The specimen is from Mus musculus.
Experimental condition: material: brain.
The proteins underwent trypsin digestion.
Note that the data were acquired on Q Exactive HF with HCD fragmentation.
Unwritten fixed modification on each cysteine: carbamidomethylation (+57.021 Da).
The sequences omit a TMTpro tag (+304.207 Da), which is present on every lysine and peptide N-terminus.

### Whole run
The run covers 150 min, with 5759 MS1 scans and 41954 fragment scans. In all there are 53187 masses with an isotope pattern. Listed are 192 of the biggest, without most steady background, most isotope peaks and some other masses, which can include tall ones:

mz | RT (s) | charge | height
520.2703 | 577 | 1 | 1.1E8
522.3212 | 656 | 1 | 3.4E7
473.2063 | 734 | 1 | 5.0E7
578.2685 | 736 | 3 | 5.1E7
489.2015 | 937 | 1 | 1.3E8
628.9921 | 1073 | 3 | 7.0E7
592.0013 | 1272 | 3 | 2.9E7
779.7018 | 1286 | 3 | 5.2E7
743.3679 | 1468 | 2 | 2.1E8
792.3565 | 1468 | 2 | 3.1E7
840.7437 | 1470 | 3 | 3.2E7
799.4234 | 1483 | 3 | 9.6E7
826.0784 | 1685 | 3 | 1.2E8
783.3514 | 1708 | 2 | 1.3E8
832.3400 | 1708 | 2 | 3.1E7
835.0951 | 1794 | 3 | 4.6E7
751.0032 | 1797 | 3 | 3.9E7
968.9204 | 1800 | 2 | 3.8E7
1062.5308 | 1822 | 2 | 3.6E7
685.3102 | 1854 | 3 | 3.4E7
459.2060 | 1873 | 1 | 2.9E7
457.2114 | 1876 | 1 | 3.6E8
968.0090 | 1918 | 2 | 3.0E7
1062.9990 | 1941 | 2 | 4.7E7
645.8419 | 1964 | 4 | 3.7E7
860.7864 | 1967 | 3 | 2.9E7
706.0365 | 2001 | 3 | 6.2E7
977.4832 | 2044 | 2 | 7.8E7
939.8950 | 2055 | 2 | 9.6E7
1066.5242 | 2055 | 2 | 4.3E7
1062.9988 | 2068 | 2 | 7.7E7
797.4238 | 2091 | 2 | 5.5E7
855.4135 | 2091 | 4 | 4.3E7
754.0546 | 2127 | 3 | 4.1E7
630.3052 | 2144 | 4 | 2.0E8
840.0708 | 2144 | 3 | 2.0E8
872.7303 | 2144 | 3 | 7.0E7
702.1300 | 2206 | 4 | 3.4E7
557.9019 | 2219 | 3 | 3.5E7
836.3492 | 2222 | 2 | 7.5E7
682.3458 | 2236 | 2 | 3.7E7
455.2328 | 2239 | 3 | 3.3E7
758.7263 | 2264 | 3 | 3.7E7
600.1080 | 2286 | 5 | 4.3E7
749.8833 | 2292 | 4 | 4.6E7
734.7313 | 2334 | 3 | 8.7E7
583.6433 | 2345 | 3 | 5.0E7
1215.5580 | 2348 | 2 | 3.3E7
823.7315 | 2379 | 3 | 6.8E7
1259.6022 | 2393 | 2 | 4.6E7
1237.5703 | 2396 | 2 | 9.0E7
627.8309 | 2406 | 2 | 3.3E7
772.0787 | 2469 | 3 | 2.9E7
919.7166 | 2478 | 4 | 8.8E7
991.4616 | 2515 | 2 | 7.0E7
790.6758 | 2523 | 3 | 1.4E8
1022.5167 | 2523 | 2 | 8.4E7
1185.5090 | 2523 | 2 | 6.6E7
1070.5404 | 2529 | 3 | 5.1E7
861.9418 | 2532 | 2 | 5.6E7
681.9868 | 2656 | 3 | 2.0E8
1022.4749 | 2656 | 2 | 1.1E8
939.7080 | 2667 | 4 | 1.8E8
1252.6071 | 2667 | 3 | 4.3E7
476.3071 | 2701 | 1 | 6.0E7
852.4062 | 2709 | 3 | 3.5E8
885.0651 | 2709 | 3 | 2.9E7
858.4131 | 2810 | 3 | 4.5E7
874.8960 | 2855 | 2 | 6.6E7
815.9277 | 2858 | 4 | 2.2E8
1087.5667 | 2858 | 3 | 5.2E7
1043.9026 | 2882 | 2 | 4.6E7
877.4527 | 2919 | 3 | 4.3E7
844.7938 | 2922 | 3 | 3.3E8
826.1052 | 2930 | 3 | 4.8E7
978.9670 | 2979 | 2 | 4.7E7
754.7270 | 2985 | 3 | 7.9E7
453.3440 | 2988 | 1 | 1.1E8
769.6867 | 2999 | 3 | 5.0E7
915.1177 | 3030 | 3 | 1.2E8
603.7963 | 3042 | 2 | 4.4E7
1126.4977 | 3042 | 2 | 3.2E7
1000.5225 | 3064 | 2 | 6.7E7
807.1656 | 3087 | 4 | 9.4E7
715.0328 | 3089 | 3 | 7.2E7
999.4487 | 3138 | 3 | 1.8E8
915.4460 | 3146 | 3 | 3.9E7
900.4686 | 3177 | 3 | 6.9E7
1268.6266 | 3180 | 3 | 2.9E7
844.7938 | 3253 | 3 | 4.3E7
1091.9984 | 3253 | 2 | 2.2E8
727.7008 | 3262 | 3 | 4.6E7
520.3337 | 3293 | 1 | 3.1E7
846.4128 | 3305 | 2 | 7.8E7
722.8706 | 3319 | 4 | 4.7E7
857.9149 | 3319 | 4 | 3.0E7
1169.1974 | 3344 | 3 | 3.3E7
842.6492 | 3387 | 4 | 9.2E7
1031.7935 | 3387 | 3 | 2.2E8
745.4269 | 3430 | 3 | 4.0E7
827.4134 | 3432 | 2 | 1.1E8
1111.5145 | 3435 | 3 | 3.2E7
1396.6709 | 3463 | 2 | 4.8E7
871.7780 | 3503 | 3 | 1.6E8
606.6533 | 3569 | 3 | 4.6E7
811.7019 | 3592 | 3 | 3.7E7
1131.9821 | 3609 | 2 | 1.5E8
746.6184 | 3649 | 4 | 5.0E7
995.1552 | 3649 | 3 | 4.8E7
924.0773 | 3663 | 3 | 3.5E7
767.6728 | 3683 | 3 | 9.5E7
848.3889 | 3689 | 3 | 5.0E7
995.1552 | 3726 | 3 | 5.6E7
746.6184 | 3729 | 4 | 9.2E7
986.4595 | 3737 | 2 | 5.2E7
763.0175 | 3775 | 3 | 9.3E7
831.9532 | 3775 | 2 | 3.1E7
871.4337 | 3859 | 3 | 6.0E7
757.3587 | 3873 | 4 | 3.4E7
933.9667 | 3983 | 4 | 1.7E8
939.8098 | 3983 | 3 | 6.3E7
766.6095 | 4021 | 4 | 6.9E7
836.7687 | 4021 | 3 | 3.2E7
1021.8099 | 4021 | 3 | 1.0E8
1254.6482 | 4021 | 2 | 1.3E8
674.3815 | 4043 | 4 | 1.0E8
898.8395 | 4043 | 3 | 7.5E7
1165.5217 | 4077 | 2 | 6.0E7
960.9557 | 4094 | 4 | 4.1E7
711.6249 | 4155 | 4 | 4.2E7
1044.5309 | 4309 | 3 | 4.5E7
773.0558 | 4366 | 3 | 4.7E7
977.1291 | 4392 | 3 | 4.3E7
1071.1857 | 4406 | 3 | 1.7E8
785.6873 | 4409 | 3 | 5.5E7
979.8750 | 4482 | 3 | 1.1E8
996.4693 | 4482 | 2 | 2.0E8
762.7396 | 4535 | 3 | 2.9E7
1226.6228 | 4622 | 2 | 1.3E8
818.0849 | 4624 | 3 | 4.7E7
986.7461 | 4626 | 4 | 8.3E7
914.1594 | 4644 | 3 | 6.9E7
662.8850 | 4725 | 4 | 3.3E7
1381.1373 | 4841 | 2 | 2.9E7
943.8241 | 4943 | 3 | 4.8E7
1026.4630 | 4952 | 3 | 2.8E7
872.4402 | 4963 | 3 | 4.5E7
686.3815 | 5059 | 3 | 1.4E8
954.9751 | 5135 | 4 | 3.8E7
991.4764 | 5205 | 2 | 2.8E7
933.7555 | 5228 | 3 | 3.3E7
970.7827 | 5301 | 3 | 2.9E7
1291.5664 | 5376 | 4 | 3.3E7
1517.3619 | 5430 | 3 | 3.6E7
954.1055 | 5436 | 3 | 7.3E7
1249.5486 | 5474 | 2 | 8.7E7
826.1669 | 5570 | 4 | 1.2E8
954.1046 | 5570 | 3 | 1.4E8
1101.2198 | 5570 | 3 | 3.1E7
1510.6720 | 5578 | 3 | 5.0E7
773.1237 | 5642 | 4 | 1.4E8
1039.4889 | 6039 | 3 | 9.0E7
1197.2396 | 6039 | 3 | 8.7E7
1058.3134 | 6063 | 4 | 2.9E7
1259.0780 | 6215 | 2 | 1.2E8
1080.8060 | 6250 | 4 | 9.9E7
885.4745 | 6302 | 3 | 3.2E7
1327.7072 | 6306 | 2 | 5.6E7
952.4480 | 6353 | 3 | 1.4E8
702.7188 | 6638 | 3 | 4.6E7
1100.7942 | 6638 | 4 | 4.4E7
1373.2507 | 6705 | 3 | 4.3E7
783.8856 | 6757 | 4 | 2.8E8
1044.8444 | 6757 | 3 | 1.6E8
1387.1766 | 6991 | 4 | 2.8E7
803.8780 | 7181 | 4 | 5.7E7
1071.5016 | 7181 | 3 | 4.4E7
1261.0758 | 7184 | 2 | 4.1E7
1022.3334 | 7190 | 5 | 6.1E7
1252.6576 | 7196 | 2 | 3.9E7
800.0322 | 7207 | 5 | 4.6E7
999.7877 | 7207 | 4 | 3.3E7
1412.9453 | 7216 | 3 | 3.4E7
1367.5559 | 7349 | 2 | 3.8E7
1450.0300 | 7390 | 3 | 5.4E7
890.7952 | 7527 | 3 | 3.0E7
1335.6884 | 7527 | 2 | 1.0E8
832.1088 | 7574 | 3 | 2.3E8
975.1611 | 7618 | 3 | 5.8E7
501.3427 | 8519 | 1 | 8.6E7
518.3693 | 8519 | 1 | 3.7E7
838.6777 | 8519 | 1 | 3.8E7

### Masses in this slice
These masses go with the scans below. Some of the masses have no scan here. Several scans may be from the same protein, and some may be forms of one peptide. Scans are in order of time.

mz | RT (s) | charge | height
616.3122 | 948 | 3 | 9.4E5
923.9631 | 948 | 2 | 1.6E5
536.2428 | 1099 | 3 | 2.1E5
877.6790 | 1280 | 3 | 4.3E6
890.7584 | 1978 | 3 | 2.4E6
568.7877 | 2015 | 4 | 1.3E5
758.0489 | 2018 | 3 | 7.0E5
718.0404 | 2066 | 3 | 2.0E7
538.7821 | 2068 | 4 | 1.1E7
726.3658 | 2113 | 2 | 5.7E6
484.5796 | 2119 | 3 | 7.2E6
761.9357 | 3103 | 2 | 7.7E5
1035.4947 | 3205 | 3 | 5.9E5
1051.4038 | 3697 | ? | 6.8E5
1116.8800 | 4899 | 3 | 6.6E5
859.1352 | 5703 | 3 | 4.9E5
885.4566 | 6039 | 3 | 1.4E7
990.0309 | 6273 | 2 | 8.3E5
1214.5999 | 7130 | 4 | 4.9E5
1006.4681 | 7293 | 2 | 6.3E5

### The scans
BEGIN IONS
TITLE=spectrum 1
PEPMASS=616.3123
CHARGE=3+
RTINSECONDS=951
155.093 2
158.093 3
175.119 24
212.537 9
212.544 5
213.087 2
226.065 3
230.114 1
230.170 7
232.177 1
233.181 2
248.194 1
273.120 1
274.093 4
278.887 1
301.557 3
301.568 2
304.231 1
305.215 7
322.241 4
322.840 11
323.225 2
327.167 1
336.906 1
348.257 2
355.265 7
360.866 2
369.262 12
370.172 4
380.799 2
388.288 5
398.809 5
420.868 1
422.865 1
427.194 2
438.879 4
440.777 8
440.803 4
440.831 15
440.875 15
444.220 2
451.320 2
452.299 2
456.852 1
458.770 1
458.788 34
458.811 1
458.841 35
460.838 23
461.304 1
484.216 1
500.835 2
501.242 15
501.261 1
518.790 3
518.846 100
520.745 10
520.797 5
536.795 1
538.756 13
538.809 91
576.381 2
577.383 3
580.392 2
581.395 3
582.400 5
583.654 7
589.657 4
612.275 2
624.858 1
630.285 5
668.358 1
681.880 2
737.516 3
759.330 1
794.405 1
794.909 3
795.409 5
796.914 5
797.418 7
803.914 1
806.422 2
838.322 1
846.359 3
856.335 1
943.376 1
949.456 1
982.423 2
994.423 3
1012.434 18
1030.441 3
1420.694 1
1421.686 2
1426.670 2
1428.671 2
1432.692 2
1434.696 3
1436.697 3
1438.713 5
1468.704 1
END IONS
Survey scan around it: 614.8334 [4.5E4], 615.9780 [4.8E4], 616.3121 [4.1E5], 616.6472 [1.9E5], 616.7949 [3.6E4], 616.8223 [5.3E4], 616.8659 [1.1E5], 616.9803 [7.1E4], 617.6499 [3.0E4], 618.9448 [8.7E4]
Call: KPS(+79.97)SEEGGPDR
Probability: 0.95
Could also be: none close
Annotation: 158.09 is y1-17, 175.12 is y1, 273.12 is y2-17, 305.22 is intact tag, 369.26 is b1^2+, 370.17 is y3-17, 427.19 is y4-17, 444.22 is y4, 452.30 is b3-98^2+, 484.22 is y5-17, 501.24 is y5, 583.65 is p-98^3+, 612.28 is y6-18, 624.86 is b6-98^2+, 630.29 is y6, 681.88 is b8-98^2+, 737.52 is b1, 759.33 is y7, 846.36 is y8, 1012.43 is y10-98

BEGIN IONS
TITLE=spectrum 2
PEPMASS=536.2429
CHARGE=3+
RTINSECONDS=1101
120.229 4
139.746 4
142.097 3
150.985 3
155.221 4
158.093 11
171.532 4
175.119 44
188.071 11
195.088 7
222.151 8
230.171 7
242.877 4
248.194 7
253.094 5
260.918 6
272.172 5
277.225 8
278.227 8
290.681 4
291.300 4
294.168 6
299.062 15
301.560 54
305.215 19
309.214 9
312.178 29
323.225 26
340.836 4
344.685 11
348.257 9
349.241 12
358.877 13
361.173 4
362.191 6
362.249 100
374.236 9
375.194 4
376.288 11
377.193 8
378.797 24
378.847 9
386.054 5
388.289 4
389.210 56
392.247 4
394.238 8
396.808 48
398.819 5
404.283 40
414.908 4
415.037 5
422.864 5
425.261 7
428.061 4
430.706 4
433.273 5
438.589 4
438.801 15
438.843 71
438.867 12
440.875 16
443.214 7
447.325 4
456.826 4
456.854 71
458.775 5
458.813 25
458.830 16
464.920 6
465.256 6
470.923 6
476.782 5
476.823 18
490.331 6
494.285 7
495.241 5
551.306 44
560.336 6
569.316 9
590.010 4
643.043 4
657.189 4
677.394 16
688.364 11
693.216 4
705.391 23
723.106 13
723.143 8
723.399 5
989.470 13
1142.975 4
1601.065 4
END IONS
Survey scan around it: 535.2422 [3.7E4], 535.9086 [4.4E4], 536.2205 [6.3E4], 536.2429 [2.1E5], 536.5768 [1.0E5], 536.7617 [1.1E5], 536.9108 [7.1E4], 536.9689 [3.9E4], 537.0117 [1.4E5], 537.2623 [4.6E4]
Call: VSS(+79.97)YHGS(+79.97)LHR
Probability: 0.80
Could also be: VS(+79.97)SYHGS(+79.97)LHR (prob. 0.10)
Annotation under the best match: 158.09 is y1-17, 175.12 is y1, 294.17 is y2-18, 305.22 is intact tag, 312.18 is y2, 344.69 is y6-98^2+, 376.29 is a1, 404.28 is b1, 425.26 is y3, 494.29 is y4-98, 551.31 is y5-98, 560.34 is b3-98, 688.36 is y6-98, 723.40 is b4-98

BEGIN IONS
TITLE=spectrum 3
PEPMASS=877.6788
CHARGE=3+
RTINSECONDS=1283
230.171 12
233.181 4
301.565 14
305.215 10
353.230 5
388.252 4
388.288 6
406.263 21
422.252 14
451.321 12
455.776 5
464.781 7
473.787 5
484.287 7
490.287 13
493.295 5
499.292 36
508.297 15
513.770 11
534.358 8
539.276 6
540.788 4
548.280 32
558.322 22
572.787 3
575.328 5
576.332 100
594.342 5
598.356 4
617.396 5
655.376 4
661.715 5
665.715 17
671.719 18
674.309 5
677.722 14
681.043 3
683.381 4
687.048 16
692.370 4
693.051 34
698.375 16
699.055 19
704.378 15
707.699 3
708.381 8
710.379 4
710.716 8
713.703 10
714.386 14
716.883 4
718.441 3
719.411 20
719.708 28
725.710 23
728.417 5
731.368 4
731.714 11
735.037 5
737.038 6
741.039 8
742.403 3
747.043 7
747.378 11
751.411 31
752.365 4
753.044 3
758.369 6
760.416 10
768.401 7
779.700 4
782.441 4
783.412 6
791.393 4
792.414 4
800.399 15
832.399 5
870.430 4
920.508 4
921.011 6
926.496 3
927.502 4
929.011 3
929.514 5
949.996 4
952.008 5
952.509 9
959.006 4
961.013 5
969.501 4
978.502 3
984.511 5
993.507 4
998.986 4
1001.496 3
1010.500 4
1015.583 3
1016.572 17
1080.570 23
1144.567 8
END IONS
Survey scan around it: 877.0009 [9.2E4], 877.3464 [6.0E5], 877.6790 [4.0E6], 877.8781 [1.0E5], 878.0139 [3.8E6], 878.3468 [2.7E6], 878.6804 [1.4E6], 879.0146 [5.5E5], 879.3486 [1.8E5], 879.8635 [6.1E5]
Call: none found

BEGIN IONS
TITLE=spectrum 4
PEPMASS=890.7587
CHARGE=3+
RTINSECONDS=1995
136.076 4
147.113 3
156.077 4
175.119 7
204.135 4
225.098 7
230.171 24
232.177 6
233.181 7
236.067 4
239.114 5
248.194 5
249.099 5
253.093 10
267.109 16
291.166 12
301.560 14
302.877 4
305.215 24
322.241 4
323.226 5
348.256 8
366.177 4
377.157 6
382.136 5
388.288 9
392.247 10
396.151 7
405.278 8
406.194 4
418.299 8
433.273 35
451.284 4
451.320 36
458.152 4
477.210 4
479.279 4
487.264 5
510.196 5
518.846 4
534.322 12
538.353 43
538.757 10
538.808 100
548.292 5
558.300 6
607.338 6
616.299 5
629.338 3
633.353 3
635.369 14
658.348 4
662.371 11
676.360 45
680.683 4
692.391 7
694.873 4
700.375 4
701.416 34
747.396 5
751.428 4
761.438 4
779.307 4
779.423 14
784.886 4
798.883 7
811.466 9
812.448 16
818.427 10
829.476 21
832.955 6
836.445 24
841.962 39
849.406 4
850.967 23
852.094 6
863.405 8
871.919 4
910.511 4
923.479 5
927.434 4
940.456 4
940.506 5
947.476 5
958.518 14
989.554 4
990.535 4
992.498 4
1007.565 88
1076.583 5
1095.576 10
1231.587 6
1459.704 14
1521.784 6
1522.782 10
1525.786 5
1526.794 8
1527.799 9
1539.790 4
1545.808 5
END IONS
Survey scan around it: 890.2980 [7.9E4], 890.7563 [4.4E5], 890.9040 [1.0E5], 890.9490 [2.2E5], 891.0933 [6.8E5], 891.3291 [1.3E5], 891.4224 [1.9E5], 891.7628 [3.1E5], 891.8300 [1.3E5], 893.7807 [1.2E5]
Call: QTTGSGSS(+79.97)QELDHEQYSK
Probability: 0.95
Could also be: none close
Annotation: 136.08 is immonium Y, 305.22 is intact tag, 366.18 is internal LDH, 382.14 is internal DHE, 405.28 is a1, 433.27 is b1, 451.32 is y1, 510.20 is internal DHEQ, 534.32 is b2, 538.35 is y2, 548.29 is y6^2+, 635.37 is b3, 692.39 is b4, 701.42 is y3, 751.43 is a5, 779.42 is b5, 811.47 is y4-18, 812.45 is y4-17, 818.43 is b6-18, 829.48 is y4, 836.45 is b6, 923.48 is b7, 940.51 is y5-18, 958.52 is y5, 992.50 is b8-98, 1095.58 is y6

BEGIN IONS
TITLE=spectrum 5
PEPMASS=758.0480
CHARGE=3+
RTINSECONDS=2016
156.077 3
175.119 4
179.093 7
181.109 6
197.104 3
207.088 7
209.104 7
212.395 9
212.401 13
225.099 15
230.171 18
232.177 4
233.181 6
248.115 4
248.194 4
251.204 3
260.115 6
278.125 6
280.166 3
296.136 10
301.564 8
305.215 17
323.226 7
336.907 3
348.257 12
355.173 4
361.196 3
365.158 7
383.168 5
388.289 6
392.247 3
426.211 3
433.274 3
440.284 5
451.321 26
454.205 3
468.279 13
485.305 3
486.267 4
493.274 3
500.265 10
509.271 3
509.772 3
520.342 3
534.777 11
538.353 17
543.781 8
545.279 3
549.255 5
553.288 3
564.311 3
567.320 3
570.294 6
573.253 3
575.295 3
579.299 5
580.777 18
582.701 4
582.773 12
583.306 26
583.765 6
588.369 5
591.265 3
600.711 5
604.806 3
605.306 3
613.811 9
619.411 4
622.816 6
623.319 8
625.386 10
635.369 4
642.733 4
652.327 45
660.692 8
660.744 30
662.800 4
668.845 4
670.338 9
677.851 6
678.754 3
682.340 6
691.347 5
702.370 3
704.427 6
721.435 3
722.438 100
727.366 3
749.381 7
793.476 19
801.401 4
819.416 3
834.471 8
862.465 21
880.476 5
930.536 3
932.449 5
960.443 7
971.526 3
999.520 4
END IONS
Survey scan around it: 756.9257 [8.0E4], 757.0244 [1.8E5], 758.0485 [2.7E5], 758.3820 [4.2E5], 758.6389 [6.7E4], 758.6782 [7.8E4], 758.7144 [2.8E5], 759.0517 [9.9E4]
Call: YDS(+79.97)PLHSASHAPSSK
Probability: 0.98
Could also be: none close
Annotation: 181.11 is internal HA-28, 197.10 is internal HS-28, 207.09 is internal HS-18, 209.10 is internal HA, 225.10 is internal HS, 278.13 is internal HSA-18, 296.14 is internal HSA, 305.22 is intact tag, 383.17 is internal HSAS, 440.28 is a1, 451.32 is y1, 468.28 is b1, 500.27 is b6-98^2+, 520.34 is y2-18, 538.35 is y2, 543.78 is b7-98^2+, 549.26 is b6^2+, 579.30 is b8-98^2+, 583.31 is b2, 583.77 is b7-18^2+, 622.82 is b9-98^2+, 623.32 is b9-98^2+ iso1, 625.39 is y3, 652.33 is b3-98, 662.80 is b9-18^2+, 691.35 is b10-98^2+, 704.43 is y4-18, 722.44 is y4, 749.38 is b4-98, 793.48 is y5, 862.47 is b5-98, 930.54 is y6, 932.45 is a5, 960.44 is b5, 999.52 is b6-98

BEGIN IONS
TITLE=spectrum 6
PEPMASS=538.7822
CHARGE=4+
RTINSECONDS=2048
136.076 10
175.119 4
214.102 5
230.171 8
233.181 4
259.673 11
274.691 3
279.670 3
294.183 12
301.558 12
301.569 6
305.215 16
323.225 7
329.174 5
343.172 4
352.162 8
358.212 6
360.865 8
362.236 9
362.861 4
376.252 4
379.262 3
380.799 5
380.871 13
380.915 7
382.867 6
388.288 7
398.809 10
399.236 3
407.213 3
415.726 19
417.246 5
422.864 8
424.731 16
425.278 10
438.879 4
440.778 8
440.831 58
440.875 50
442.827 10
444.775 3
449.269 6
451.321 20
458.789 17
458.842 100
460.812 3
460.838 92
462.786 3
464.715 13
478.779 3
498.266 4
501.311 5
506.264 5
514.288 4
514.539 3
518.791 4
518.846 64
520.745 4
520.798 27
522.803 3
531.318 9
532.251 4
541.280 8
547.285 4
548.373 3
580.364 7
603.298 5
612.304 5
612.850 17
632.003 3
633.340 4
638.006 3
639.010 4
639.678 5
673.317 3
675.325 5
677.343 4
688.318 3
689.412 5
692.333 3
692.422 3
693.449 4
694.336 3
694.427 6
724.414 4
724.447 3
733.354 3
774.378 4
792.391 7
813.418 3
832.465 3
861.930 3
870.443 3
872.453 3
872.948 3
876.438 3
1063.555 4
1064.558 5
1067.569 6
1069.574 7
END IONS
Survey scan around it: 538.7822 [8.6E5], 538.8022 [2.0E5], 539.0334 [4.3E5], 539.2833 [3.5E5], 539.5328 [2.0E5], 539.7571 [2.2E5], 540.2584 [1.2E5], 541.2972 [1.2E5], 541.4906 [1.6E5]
Call: GRS(+79.97)QDYPDRLEK
Probability: 0.99
Could also be: none close
Annotation: 136.08 is immonium Y, 259.67 is b2^2+, 294.18 is b3-98^2+, 305.22 is intact tag, 343.17 is b3^2+, 358.21 is b4-98^2+, 362.24 is b1, 415.73 is b5-98^2+, 425.28 is y4^2+, 451.32 is y1, 464.72 is b5^2+, 501.31 is b2-17, 514.29 is p-98^4+, 514.54 is p-98^4+ iso1, 522.80 is y6-17^2+, 531.32 is y6^2+, 580.36 is y2, 603.30 is b8-98^2+, 612.85 is y7^2+, 693.45 is y3

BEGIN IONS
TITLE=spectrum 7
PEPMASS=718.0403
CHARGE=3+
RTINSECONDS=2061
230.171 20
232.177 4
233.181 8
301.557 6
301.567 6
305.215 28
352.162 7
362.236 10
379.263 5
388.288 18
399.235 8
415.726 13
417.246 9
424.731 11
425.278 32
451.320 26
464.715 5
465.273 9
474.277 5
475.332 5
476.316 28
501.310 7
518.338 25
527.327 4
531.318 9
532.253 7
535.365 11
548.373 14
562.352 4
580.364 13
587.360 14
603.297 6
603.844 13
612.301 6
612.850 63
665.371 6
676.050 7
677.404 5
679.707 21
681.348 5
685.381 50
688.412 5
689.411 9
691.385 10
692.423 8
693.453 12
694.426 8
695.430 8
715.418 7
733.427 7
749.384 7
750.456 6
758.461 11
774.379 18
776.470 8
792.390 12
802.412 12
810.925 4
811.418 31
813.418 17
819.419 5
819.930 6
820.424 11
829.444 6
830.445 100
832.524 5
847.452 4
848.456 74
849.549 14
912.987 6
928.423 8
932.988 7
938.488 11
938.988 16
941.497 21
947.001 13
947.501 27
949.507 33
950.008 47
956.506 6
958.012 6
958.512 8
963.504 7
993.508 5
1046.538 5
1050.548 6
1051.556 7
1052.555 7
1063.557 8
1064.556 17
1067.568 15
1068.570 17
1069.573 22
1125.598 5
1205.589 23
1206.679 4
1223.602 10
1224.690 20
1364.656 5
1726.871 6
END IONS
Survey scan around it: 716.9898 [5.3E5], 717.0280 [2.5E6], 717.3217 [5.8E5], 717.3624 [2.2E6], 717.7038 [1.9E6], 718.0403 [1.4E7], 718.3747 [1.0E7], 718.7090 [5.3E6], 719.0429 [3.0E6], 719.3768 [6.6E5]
The same neutral mass as scan 6, at another charge and at about the same time. Recurring here: that scan's b1, b5^2+, y1, y2, y3, y4^2+, y6^2+ and y7^2+.
Call: GRS(+79.97)QDYPDRLEK
Probability: 0.99
Could also be: none close
Annotation: 305.22 is intact tag, 362.24 is b1, 399.24 is internal RLE, 415.73 is b5-98^2+, 425.28 is y4^2+, 451.32 is y1, 464.72 is b5^2+, 474.28 is y5-17^2+, 501.31 is b2-17, 518.34 is b2, 531.32 is y6^2+, 532.25 is internal YPDR, 562.35 is y2-18, 580.36 is y2, 587.36 is b3-98, 603.30 is b8-98^2+, 603.84 is y7-18^2+, 612.85 is y7^2+, 681.35 is b9-98^2+, 685.38 is p-98^3+, 693.45 is y3, 715.42 is b4-98, 802.41 is b11-98^2+, 830.45 is b5-98, 832.52 is y4-17, 849.55 is y4, 928.42 is b5, 993.51 is b6-98, 1205.59 is b8-98, 1206.68 is y7-18, 1224.69 is y7

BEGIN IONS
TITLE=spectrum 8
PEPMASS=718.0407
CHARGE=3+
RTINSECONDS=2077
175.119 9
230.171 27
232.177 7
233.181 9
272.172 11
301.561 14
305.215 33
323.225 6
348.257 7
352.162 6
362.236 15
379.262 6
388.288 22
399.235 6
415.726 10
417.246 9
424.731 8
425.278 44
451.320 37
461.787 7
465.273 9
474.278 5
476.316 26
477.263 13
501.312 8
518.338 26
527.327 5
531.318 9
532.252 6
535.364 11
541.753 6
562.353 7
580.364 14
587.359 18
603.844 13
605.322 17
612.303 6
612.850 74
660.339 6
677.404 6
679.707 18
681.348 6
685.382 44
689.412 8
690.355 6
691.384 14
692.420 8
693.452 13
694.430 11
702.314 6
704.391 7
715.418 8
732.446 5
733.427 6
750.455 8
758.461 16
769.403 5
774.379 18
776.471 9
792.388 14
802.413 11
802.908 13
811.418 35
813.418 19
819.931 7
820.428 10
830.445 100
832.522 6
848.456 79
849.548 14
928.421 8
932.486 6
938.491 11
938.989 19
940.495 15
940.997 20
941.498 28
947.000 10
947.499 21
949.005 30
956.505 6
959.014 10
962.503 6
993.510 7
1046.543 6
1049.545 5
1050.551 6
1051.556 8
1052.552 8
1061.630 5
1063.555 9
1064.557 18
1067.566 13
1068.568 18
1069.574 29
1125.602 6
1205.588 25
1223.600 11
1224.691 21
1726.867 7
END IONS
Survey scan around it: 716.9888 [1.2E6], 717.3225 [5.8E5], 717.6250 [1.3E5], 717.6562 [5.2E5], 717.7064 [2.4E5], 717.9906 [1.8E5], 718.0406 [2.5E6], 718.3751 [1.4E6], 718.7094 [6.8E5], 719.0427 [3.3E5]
Same neutral mass as scan 6, in a different charge state and at about the same time. Recurring here: scan 6's b1, y1, y2, y3, y4^2+, y6^2+ and y7^2+.
Call: GRS(+79.97)QDYPDRLEK
Probability: 0.99
Could also be: none close
Annotation: 305.22 is intact tag, 362.24 is b1, 399.24 is internal RLE, 415.73 is b5-98^2+, 425.28 is y4^2+, 451.32 is y1, 474.28 is y5-17^2+, 501.31 is b2-17, 518.34 is b2, 531.32 is y6^2+, 532.25 is internal YPDR, 562.35 is y2-18, 580.36 is y2, 587.36 is b3-98, 603.84 is y7-18^2+, 612.85 is y7^2+, 681.35 is b9-98^2+, 685.38 is p-98^3+, 693.45 is y3, 715.42 is b4-98, 802.41 is b11-98^2+, 802.91 is b11-98^2+ iso1, 830.45 is b5-98, 832.52 is y4-17, 849.55 is y4, 928.42 is b5, 993.51 is b6-98, 1061.63 is y6, 1205.59 is b8-98, 1224.69 is y7

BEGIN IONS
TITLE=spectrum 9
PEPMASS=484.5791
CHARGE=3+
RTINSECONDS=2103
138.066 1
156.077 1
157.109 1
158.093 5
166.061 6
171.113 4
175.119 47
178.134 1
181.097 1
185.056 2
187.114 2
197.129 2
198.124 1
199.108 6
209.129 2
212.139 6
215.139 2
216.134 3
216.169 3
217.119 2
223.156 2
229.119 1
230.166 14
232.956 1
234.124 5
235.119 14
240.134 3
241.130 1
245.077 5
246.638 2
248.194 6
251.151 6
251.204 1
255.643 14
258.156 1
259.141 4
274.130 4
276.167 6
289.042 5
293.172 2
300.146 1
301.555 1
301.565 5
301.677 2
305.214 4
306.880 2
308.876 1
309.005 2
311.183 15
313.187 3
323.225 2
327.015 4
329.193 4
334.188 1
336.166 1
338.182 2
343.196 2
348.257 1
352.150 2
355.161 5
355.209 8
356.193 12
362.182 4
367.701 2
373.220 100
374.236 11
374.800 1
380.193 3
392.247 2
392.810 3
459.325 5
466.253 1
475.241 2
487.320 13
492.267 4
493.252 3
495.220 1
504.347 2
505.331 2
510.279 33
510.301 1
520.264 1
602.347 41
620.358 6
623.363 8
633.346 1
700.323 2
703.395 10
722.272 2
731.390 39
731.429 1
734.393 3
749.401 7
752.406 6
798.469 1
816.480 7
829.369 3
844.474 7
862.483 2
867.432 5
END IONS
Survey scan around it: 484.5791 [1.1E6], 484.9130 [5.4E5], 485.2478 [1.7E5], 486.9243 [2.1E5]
Call: S(+79.97)LDEIHPTR
Probability: 0.99
Could also be: none close
Annotation: 157.11 is y1-18, 158.09 is y1-17, 171.11 is internal PT-28, 175.12 is y1, 181.10 is internal PT-18, 187.11 is y3^2+, 199.11 is internal PT, 223.16 is internal IH-28, 229.12 is internal LD, 235.12 is internal HP, 245.08 is internal DE, 246.64 is y4-18^2+, 251.15 is internal IH, 255.64 is y4^2+, 258.16 is y2-18, 259.14 is y2-17, 276.17 is y2, 305.21 is intact tag, 336.17 is internal HPT, 355.21 is y3-18, 356.19 is y3-17, 362.18 is internal EIH-18, 367.70 is y6-18^2+, 373.22 is y3, 380.19 is internal EIH, 487.32 is b2-98, 492.27 is y4-18, 493.25 is y4-17, 495.22 is internal DEIH, 510.28 is y4, 602.35 is b3-98, 623.36 is y5, 700.32 is b3, 731.39 is b4-98, 734.39 is y6-18, 752.41 is y6, 829.37 is b4, 844.47 is b5-98, 867.43 is y7

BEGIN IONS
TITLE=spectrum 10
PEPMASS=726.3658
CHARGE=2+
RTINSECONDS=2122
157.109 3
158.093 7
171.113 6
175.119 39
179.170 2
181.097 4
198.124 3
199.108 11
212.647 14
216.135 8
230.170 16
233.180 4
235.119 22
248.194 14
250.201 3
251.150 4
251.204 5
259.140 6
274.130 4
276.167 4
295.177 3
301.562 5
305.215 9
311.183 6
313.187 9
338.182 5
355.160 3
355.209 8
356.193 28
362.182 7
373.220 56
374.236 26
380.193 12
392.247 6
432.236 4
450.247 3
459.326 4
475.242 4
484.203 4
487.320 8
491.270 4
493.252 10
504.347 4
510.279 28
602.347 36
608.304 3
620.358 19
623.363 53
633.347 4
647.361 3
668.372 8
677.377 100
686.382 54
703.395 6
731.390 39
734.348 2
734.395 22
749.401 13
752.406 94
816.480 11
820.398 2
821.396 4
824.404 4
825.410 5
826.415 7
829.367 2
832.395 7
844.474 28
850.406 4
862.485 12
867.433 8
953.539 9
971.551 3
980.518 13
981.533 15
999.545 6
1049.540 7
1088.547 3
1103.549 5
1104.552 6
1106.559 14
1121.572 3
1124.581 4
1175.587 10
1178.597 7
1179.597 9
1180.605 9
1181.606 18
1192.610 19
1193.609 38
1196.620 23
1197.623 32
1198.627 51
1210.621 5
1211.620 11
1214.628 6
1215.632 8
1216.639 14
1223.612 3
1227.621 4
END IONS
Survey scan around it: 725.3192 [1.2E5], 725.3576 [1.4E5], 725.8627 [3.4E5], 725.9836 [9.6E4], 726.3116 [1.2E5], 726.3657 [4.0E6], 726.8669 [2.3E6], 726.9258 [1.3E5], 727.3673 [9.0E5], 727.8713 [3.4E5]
The same neutral mass as scan 9, in a different charge state and at about the same time. Shared peaks include scan 9's b4, y1, y2, y3, y4, y5, y6 and y7.
Call: S(+79.97)LDEIHPTR
Probability: 0.99
Could also be: none close
Annotation: 157.11 is y1-18, 158.09 is y1-17, 171.11 is internal PT-28, 175.12 is y1, 181.10 is internal PT-18, 199.11 is internal PT, 235.12 is internal HP, 251.15 is internal IH, 259.14 is y2-17, 276.17 is y2, 305.22 is intact tag, 355.21 is y3-18, 356.19 is y3-17, 362.18 is internal EIH-18, 373.22 is y3, 380.19 is internal EIH, 487.32 is b2-98, 491.27 is b6-98^2+, 493.25 is y4-17, 510.28 is y4, 602.35 is b3-98, 623.36 is y5, 677.38 is p-98^2+, 731.39 is b4-98, 734.40 is y6-18, 752.41 is y6, 829.37 is b4, 844.47 is b5-98, 850.41 is y7-17, 867.43 is y7, 980.52 is y8, 981.53 is b6-98

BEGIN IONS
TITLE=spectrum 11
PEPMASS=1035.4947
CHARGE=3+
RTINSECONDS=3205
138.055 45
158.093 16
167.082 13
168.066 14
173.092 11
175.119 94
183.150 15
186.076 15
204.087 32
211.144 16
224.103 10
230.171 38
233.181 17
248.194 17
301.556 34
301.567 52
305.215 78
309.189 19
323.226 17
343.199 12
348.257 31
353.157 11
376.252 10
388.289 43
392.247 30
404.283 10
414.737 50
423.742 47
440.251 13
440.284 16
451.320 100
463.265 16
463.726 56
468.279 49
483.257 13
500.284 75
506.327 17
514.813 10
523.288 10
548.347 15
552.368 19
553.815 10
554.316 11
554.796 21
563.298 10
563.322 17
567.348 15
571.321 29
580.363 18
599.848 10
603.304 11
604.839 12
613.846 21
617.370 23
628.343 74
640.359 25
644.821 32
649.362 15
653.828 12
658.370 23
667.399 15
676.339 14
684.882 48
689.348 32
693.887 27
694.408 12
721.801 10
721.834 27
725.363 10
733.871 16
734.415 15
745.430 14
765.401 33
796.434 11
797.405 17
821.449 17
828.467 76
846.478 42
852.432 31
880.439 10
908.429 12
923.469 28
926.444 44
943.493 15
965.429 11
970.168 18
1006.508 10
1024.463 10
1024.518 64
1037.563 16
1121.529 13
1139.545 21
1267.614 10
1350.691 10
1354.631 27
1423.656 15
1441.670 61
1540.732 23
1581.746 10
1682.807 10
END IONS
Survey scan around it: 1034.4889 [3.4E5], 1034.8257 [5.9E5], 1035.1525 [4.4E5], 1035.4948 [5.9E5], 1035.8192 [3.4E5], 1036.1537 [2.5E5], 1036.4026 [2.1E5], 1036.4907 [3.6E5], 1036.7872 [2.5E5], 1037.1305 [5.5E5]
Call: SRS(+79.97)QT(+79.97)PLSTAAVSSQDTASHGAPLDR
Probability: 0.30
Could also be: SRS(+79.97)QTPLS(+79.97)TAAVSSQDTASHGAPLDR (prob. 0.25); SRS(+79.97)QTPLST(+79.97)AAVSSQDTASHGAPLDR (prob. 0.25)
Annotation under the best match: 158.09 is y1-17, 175.12 is y1, 305.22 is intact tag, 309.19 is b3-98^2+, 343.20 is internal TAAV, 353.16 is internal ASHG, 392.25 is b1, 463.73 is b5-98^2+, 483.26 is y4-17, 500.28 is y4, 548.35 is b2, 571.32 is y5, 617.37 is b3-98, 628.34 is y6, 733.87 is b11-98^2+, 745.43 is b4-98, 765.40 is y7, 852.43 is y8, 923.47 is y9, 926.44 is b5-98, 1006.51 is y10-18, 1024.52 is y10, 1121.53 is y11-18, 1139.55 is y11, 1267.61 is y12, 1354.63 is y13, 1423.66 is y14-18, 1441.67 is y14, 1540.73 is y15, 1682.81 is y17

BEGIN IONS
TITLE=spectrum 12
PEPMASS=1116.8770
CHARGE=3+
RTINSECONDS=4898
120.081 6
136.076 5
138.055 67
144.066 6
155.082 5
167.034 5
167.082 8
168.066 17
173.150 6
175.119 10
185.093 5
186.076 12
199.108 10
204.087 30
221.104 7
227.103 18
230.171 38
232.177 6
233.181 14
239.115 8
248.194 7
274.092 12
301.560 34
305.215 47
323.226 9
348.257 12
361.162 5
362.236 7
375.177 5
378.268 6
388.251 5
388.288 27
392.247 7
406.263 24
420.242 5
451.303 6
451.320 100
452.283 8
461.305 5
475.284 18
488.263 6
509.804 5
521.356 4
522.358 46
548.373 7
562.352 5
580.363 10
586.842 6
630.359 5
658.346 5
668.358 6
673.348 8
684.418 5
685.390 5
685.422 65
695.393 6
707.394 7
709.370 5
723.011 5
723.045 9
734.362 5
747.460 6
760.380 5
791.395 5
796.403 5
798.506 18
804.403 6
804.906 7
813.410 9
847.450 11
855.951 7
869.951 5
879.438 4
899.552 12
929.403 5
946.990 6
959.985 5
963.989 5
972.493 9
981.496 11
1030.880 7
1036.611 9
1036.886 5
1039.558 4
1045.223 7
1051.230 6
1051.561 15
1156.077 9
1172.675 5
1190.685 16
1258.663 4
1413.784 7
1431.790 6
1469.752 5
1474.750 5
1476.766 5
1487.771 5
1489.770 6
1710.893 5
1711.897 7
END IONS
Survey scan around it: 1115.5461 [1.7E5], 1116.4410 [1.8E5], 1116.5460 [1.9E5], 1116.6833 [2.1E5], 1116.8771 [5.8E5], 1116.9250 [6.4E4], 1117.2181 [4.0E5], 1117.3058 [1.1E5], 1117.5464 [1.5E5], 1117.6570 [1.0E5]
Call: TSSESIYSRPGSS(+79.97)IPGS(+79.97)PGHTIYAK as its M+1 isotope
Probability: 0.60
Could also be: TSSESIYSRPGS(+79.97)SIPGS(+79.97)PGHTIYAK as its M+1 isotope (prob. 0.30)
Annotation under the best match: 136.08 is immonium Y, 305.22 is intact tag, 378.27 is a1, 406.26 is b1, 451.32 is y1, 475.28 is b2-18, 509.80 is y6-18^2+, 522.36 is y2, 586.84 is y8-18^2+, 630.36 is y9-98^2+, 658.35 is b9^2+, 685.42 is y3, 707.39 is y11-98^2+, 709.37 is b4, 796.40 is b5, 798.51 is y4, 813.41 is b13-98^2+, 869.95 is b14-98^2+, 899.55 is y5, 946.99 is b16-98^2+, 1036.61 is y6, 1172.68 is y8-18, 1190.69 is y8, 1413.78 is y11-98, 1469.75 is b11

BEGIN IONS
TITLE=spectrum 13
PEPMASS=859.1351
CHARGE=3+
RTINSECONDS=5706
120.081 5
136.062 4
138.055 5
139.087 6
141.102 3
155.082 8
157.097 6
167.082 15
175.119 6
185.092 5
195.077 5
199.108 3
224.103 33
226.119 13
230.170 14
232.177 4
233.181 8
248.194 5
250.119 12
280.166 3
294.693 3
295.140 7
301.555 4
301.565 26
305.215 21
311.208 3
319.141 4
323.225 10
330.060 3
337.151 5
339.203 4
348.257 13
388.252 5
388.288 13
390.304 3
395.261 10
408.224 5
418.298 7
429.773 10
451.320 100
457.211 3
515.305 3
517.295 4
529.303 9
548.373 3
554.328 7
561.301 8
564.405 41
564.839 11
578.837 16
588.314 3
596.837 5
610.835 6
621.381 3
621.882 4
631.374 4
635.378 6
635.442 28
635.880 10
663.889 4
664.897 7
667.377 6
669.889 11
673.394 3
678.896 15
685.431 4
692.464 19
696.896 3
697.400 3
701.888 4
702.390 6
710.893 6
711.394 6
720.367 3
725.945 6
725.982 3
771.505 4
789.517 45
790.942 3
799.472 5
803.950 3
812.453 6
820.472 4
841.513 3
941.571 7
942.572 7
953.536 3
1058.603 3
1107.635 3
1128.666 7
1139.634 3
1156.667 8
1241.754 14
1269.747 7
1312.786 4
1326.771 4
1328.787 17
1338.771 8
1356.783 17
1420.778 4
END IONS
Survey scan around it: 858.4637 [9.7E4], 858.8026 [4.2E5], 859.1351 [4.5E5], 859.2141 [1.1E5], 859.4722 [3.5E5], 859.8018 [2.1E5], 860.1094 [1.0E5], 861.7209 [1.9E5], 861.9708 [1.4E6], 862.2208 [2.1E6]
Call: M(+15.99)ERPSISVISPTS(+79.97)PGALK as its M+1 isotope
Probability: 0.90
Could also be: none close
Annotation: 226.12 is internal PGA, 305.22 is intact tag, 339.20 is internal PGAL, 395.26 is y5^2+, 429.77 is y6-98^2+, 451.32 is y1, 517.30 is b2-64, 561.30 is b7^2+, 564.41 is y2, 610.84 is b8^2+, 635.44 is y3, 667.38 is b9^2+, 673.39 is b3-64, 692.46 is y4, 701.89 is b10-18^2+, 702.39 is b10-18^2+ iso1, 710.89 is b10^2+, 711.39 is b10^2+ iso1, 720.37 is b3-17, 789.52 is y5, 1156.67 is b8-64, 1269.75 is b9-64, 1356.78 is b10-64, 1420.78 is b10

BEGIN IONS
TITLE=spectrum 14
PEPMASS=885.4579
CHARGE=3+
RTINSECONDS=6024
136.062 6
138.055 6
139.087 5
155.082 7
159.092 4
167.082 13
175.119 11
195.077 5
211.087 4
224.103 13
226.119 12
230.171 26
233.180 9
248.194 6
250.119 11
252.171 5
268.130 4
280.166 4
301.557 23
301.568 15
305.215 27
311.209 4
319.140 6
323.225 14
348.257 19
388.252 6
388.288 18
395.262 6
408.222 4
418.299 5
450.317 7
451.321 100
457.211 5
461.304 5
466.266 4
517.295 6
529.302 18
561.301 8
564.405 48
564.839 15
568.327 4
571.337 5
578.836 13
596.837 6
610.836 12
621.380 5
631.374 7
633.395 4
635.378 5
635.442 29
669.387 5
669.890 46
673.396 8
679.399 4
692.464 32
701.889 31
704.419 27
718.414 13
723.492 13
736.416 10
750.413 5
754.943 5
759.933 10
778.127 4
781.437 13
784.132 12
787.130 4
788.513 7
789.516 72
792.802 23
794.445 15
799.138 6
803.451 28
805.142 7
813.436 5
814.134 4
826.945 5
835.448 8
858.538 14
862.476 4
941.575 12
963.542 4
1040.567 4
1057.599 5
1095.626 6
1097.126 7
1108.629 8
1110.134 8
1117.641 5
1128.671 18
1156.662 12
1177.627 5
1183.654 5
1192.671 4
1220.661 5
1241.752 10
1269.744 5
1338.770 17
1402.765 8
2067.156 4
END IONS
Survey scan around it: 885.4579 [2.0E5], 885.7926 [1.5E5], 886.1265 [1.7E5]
Call: M(+15.99)ERPSISVIS(+79.97)PTS(+79.97)PGALK
Probability: 0.95
Could also be: none close
Annotation: 226.12 is internal PGA, 305.22 is intact tag, 395.26 is y5^2+, 451.32 is y1, 517.30 is b2-64, 561.30 is b7^2+, 564.41 is y2, 610.84 is b8^2+, 635.44 is y3, 673.40 is b3-64, 692.46 is y4, 701.89 is b10-98^2+, 750.41 is b11-98^2+, 789.52 is y5, 858.54 is y6-98, 1057.60 is b7-64, 1156.66 is b8-64, 1192.67 is a8, 1220.66 is b8, 1269.74 is b9-64, 1402.77 is b10-98

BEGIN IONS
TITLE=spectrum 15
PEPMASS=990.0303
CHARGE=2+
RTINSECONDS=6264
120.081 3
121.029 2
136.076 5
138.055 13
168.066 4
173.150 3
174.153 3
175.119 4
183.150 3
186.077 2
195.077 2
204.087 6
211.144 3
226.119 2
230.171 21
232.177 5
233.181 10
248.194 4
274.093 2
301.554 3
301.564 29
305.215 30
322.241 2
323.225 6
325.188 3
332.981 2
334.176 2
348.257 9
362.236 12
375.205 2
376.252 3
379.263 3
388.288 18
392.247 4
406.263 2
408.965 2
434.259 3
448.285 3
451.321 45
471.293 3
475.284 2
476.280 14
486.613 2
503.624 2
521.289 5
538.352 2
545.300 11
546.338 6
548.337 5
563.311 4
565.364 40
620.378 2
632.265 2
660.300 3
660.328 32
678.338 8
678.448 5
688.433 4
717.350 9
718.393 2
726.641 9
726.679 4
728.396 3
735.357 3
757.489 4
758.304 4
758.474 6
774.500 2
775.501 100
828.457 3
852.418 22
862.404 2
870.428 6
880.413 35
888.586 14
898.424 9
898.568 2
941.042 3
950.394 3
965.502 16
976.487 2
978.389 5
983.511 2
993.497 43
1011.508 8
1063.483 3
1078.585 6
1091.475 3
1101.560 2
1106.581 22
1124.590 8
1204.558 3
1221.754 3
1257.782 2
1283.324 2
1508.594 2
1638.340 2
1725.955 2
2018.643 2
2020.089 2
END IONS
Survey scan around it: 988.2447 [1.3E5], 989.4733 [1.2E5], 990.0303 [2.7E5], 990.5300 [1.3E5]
Call: GNS(+79.97)DGYIIPINK
Probability: 0.99
Could also be: none close
Annotation: 136.08 is immonium Y, 183.15 is internal IP-28, 211.14 is internal IP, 305.22 is intact tag, 325.19 is internal PIN, 334.18 is internal GYI, 362.24 is b1, 448.29 is a2, 451.32 is y1, 476.28 is b2, 545.30 is b3-98, 548.34 is y2-17, 565.36 is y2, 660.33 is b4-98, 678.45 is y3, 717.35 is b5-98, 757.49 is y4-18, 758.30 is b4, 758.47 is y4-17, 775.50 is y4, 880.41 is b6-98, 888.59 is y5, 941.04 is p-98^2+, 950.39 is a6, 978.39 is b6, 993.50 is b7-98, 1063.48 is a7, 1091.48 is b7, 1106.58 is b8-98, 1204.56 is b8, 1221.75 is y8

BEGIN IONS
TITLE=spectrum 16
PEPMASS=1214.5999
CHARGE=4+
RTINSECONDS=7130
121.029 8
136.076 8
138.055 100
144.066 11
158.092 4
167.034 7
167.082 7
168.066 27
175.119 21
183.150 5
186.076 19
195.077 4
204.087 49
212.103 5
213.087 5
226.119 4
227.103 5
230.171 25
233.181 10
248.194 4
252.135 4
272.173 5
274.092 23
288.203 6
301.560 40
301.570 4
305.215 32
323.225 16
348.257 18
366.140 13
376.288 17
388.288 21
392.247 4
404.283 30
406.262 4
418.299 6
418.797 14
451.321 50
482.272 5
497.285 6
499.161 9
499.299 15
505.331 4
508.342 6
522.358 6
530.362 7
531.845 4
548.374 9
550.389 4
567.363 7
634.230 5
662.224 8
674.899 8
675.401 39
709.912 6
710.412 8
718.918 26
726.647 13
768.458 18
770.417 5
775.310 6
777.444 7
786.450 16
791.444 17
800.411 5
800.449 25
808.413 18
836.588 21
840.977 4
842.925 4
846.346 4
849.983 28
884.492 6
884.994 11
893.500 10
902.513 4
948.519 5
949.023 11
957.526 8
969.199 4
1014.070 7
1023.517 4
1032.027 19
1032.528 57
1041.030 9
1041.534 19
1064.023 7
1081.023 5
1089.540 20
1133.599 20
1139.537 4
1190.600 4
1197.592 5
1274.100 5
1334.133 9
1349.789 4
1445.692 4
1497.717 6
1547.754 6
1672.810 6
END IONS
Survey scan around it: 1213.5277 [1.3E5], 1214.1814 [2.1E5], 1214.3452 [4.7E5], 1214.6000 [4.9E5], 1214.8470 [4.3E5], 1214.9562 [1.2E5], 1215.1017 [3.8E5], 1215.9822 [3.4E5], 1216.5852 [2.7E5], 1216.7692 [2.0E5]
Call: VKPEATDSYVSQLTAEADDHLQS(+79.97)PNRDSLYTSM(+15.99)PNLR as its M+2 isotope
Probability: 0.70
Could also be: VKPEATDSYVSQLTAEADDHLQSPNRDSLY(+79.97)TSM(+15.99)PNLR as its M+2 isotope (prob. 0.05)
Annotation under the best match: 136.08 is immonium Y, 158.09 is y1-17, 175.12 is y1, 288.20 is y2, 305.22 is intact tag, 376.29 is a1, 404.28 is b1, 418.80 is b2^2+, 482.27 is y4-17, 499.30 is y4, 531.85 is b4^2+, 567.36 is b5^2+, 675.40 is b7^2+, 709.91 is b8-18^2+, 710.41 is b8-18^2+ iso1, 718.92 is b8^2+, 770.42 is y7-64, 791.44 is b9-18^2+, 800.45 is b9^2+, 836.59 is b2, 840.98 is b10-18^2+, 849.98 is b10^2+, 884.49 is b11-18^2+, 884.99 is b11-17^2+, 893.50 is b11^2+, 948.52 is b12-18^2+, 949.02 is b12-17^2+, 957.53 is b12^2+, 1014.07 is b13^2+, 1064.02 is y18-98^2+, 1133.60 is y10-64, 1197.59 is y10, 1349.79 is b7

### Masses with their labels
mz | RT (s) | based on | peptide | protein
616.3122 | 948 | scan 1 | KPS(+79.97)SEEGGPDR | Rims1
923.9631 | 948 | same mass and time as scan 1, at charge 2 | KPS(+79.97)SEEGGPDR | Rims1
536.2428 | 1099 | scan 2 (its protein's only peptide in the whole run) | VSS(+79.97)YHGS(+79.97)LHR (site uncertain) | Fzd3 (rests on one peptide)
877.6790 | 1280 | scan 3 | unassigned | -
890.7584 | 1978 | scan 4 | QTTGSGSS(+79.97)QELDHEQYSK | Rims1
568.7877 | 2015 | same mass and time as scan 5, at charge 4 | YDS(+79.97)PLHSASHAPSSK | Ablim1
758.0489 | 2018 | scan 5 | YDS(+79.97)PLHSASHAPSSK | Ablim1
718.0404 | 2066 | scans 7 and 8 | GRS(+79.97)QDYPDRLEK | Rims1
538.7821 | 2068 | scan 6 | GRS(+79.97)QDYPDRLEK | Rims1
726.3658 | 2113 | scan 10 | S(+79.97)LDEIHPTR | Rims1
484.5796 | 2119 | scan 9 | S(+79.97)LDEIHPTR | Rims1
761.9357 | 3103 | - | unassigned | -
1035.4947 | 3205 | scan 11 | SRS(+79.97)QT(+79.97)PLSTAAVSSQDTASHGAPLDR (site uncertain) | Rims1
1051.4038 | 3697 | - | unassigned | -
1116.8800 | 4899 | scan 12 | TSSESIYSRPGSS(+79.97)IPGS(+79.97)PGHTIYAK as its M+1 isotope (site uncertain) | Ablim1
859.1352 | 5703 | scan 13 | M(+15.99)ERPSISVISPTS(+79.97)PGALK as its M+1 isotope | Rims1
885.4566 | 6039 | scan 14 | M(+15.99)ERPSISVIS(+79.97)PTS(+79.97)PGALK | Rims1
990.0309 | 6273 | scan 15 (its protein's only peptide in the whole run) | GNS(+79.97)DGYIIPINK | Adgrl2 (rests on one peptide)
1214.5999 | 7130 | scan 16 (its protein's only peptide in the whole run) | VKPEATDSYVSQLTAEADDHLQS(+79.97)PNRDSLYTSM(+15.99)PNLR as its M+2 isotope (uncertain) | Adgrl2, if the peptide is right (rests on one peptide)
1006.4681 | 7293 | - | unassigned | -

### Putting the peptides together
- Scans 1, 4, 6, 7, 8, 9, 10, 11, 13 and 14: 6 peptides of Regulating synaptic membrane exocytosis protein 1 (Rims1, Q99NE5). These scans cover residues 93-103, 239-264, 344-355, 554-571, 812-820 and 1075-1092 of its 1463 residues.
- Scans 5 and 12: 2 peptides of Actin-binding LIM protein 1 (Ablim1, Q8K4G5). These scans cover residues 395-419 and 721-735 of its 861 residues.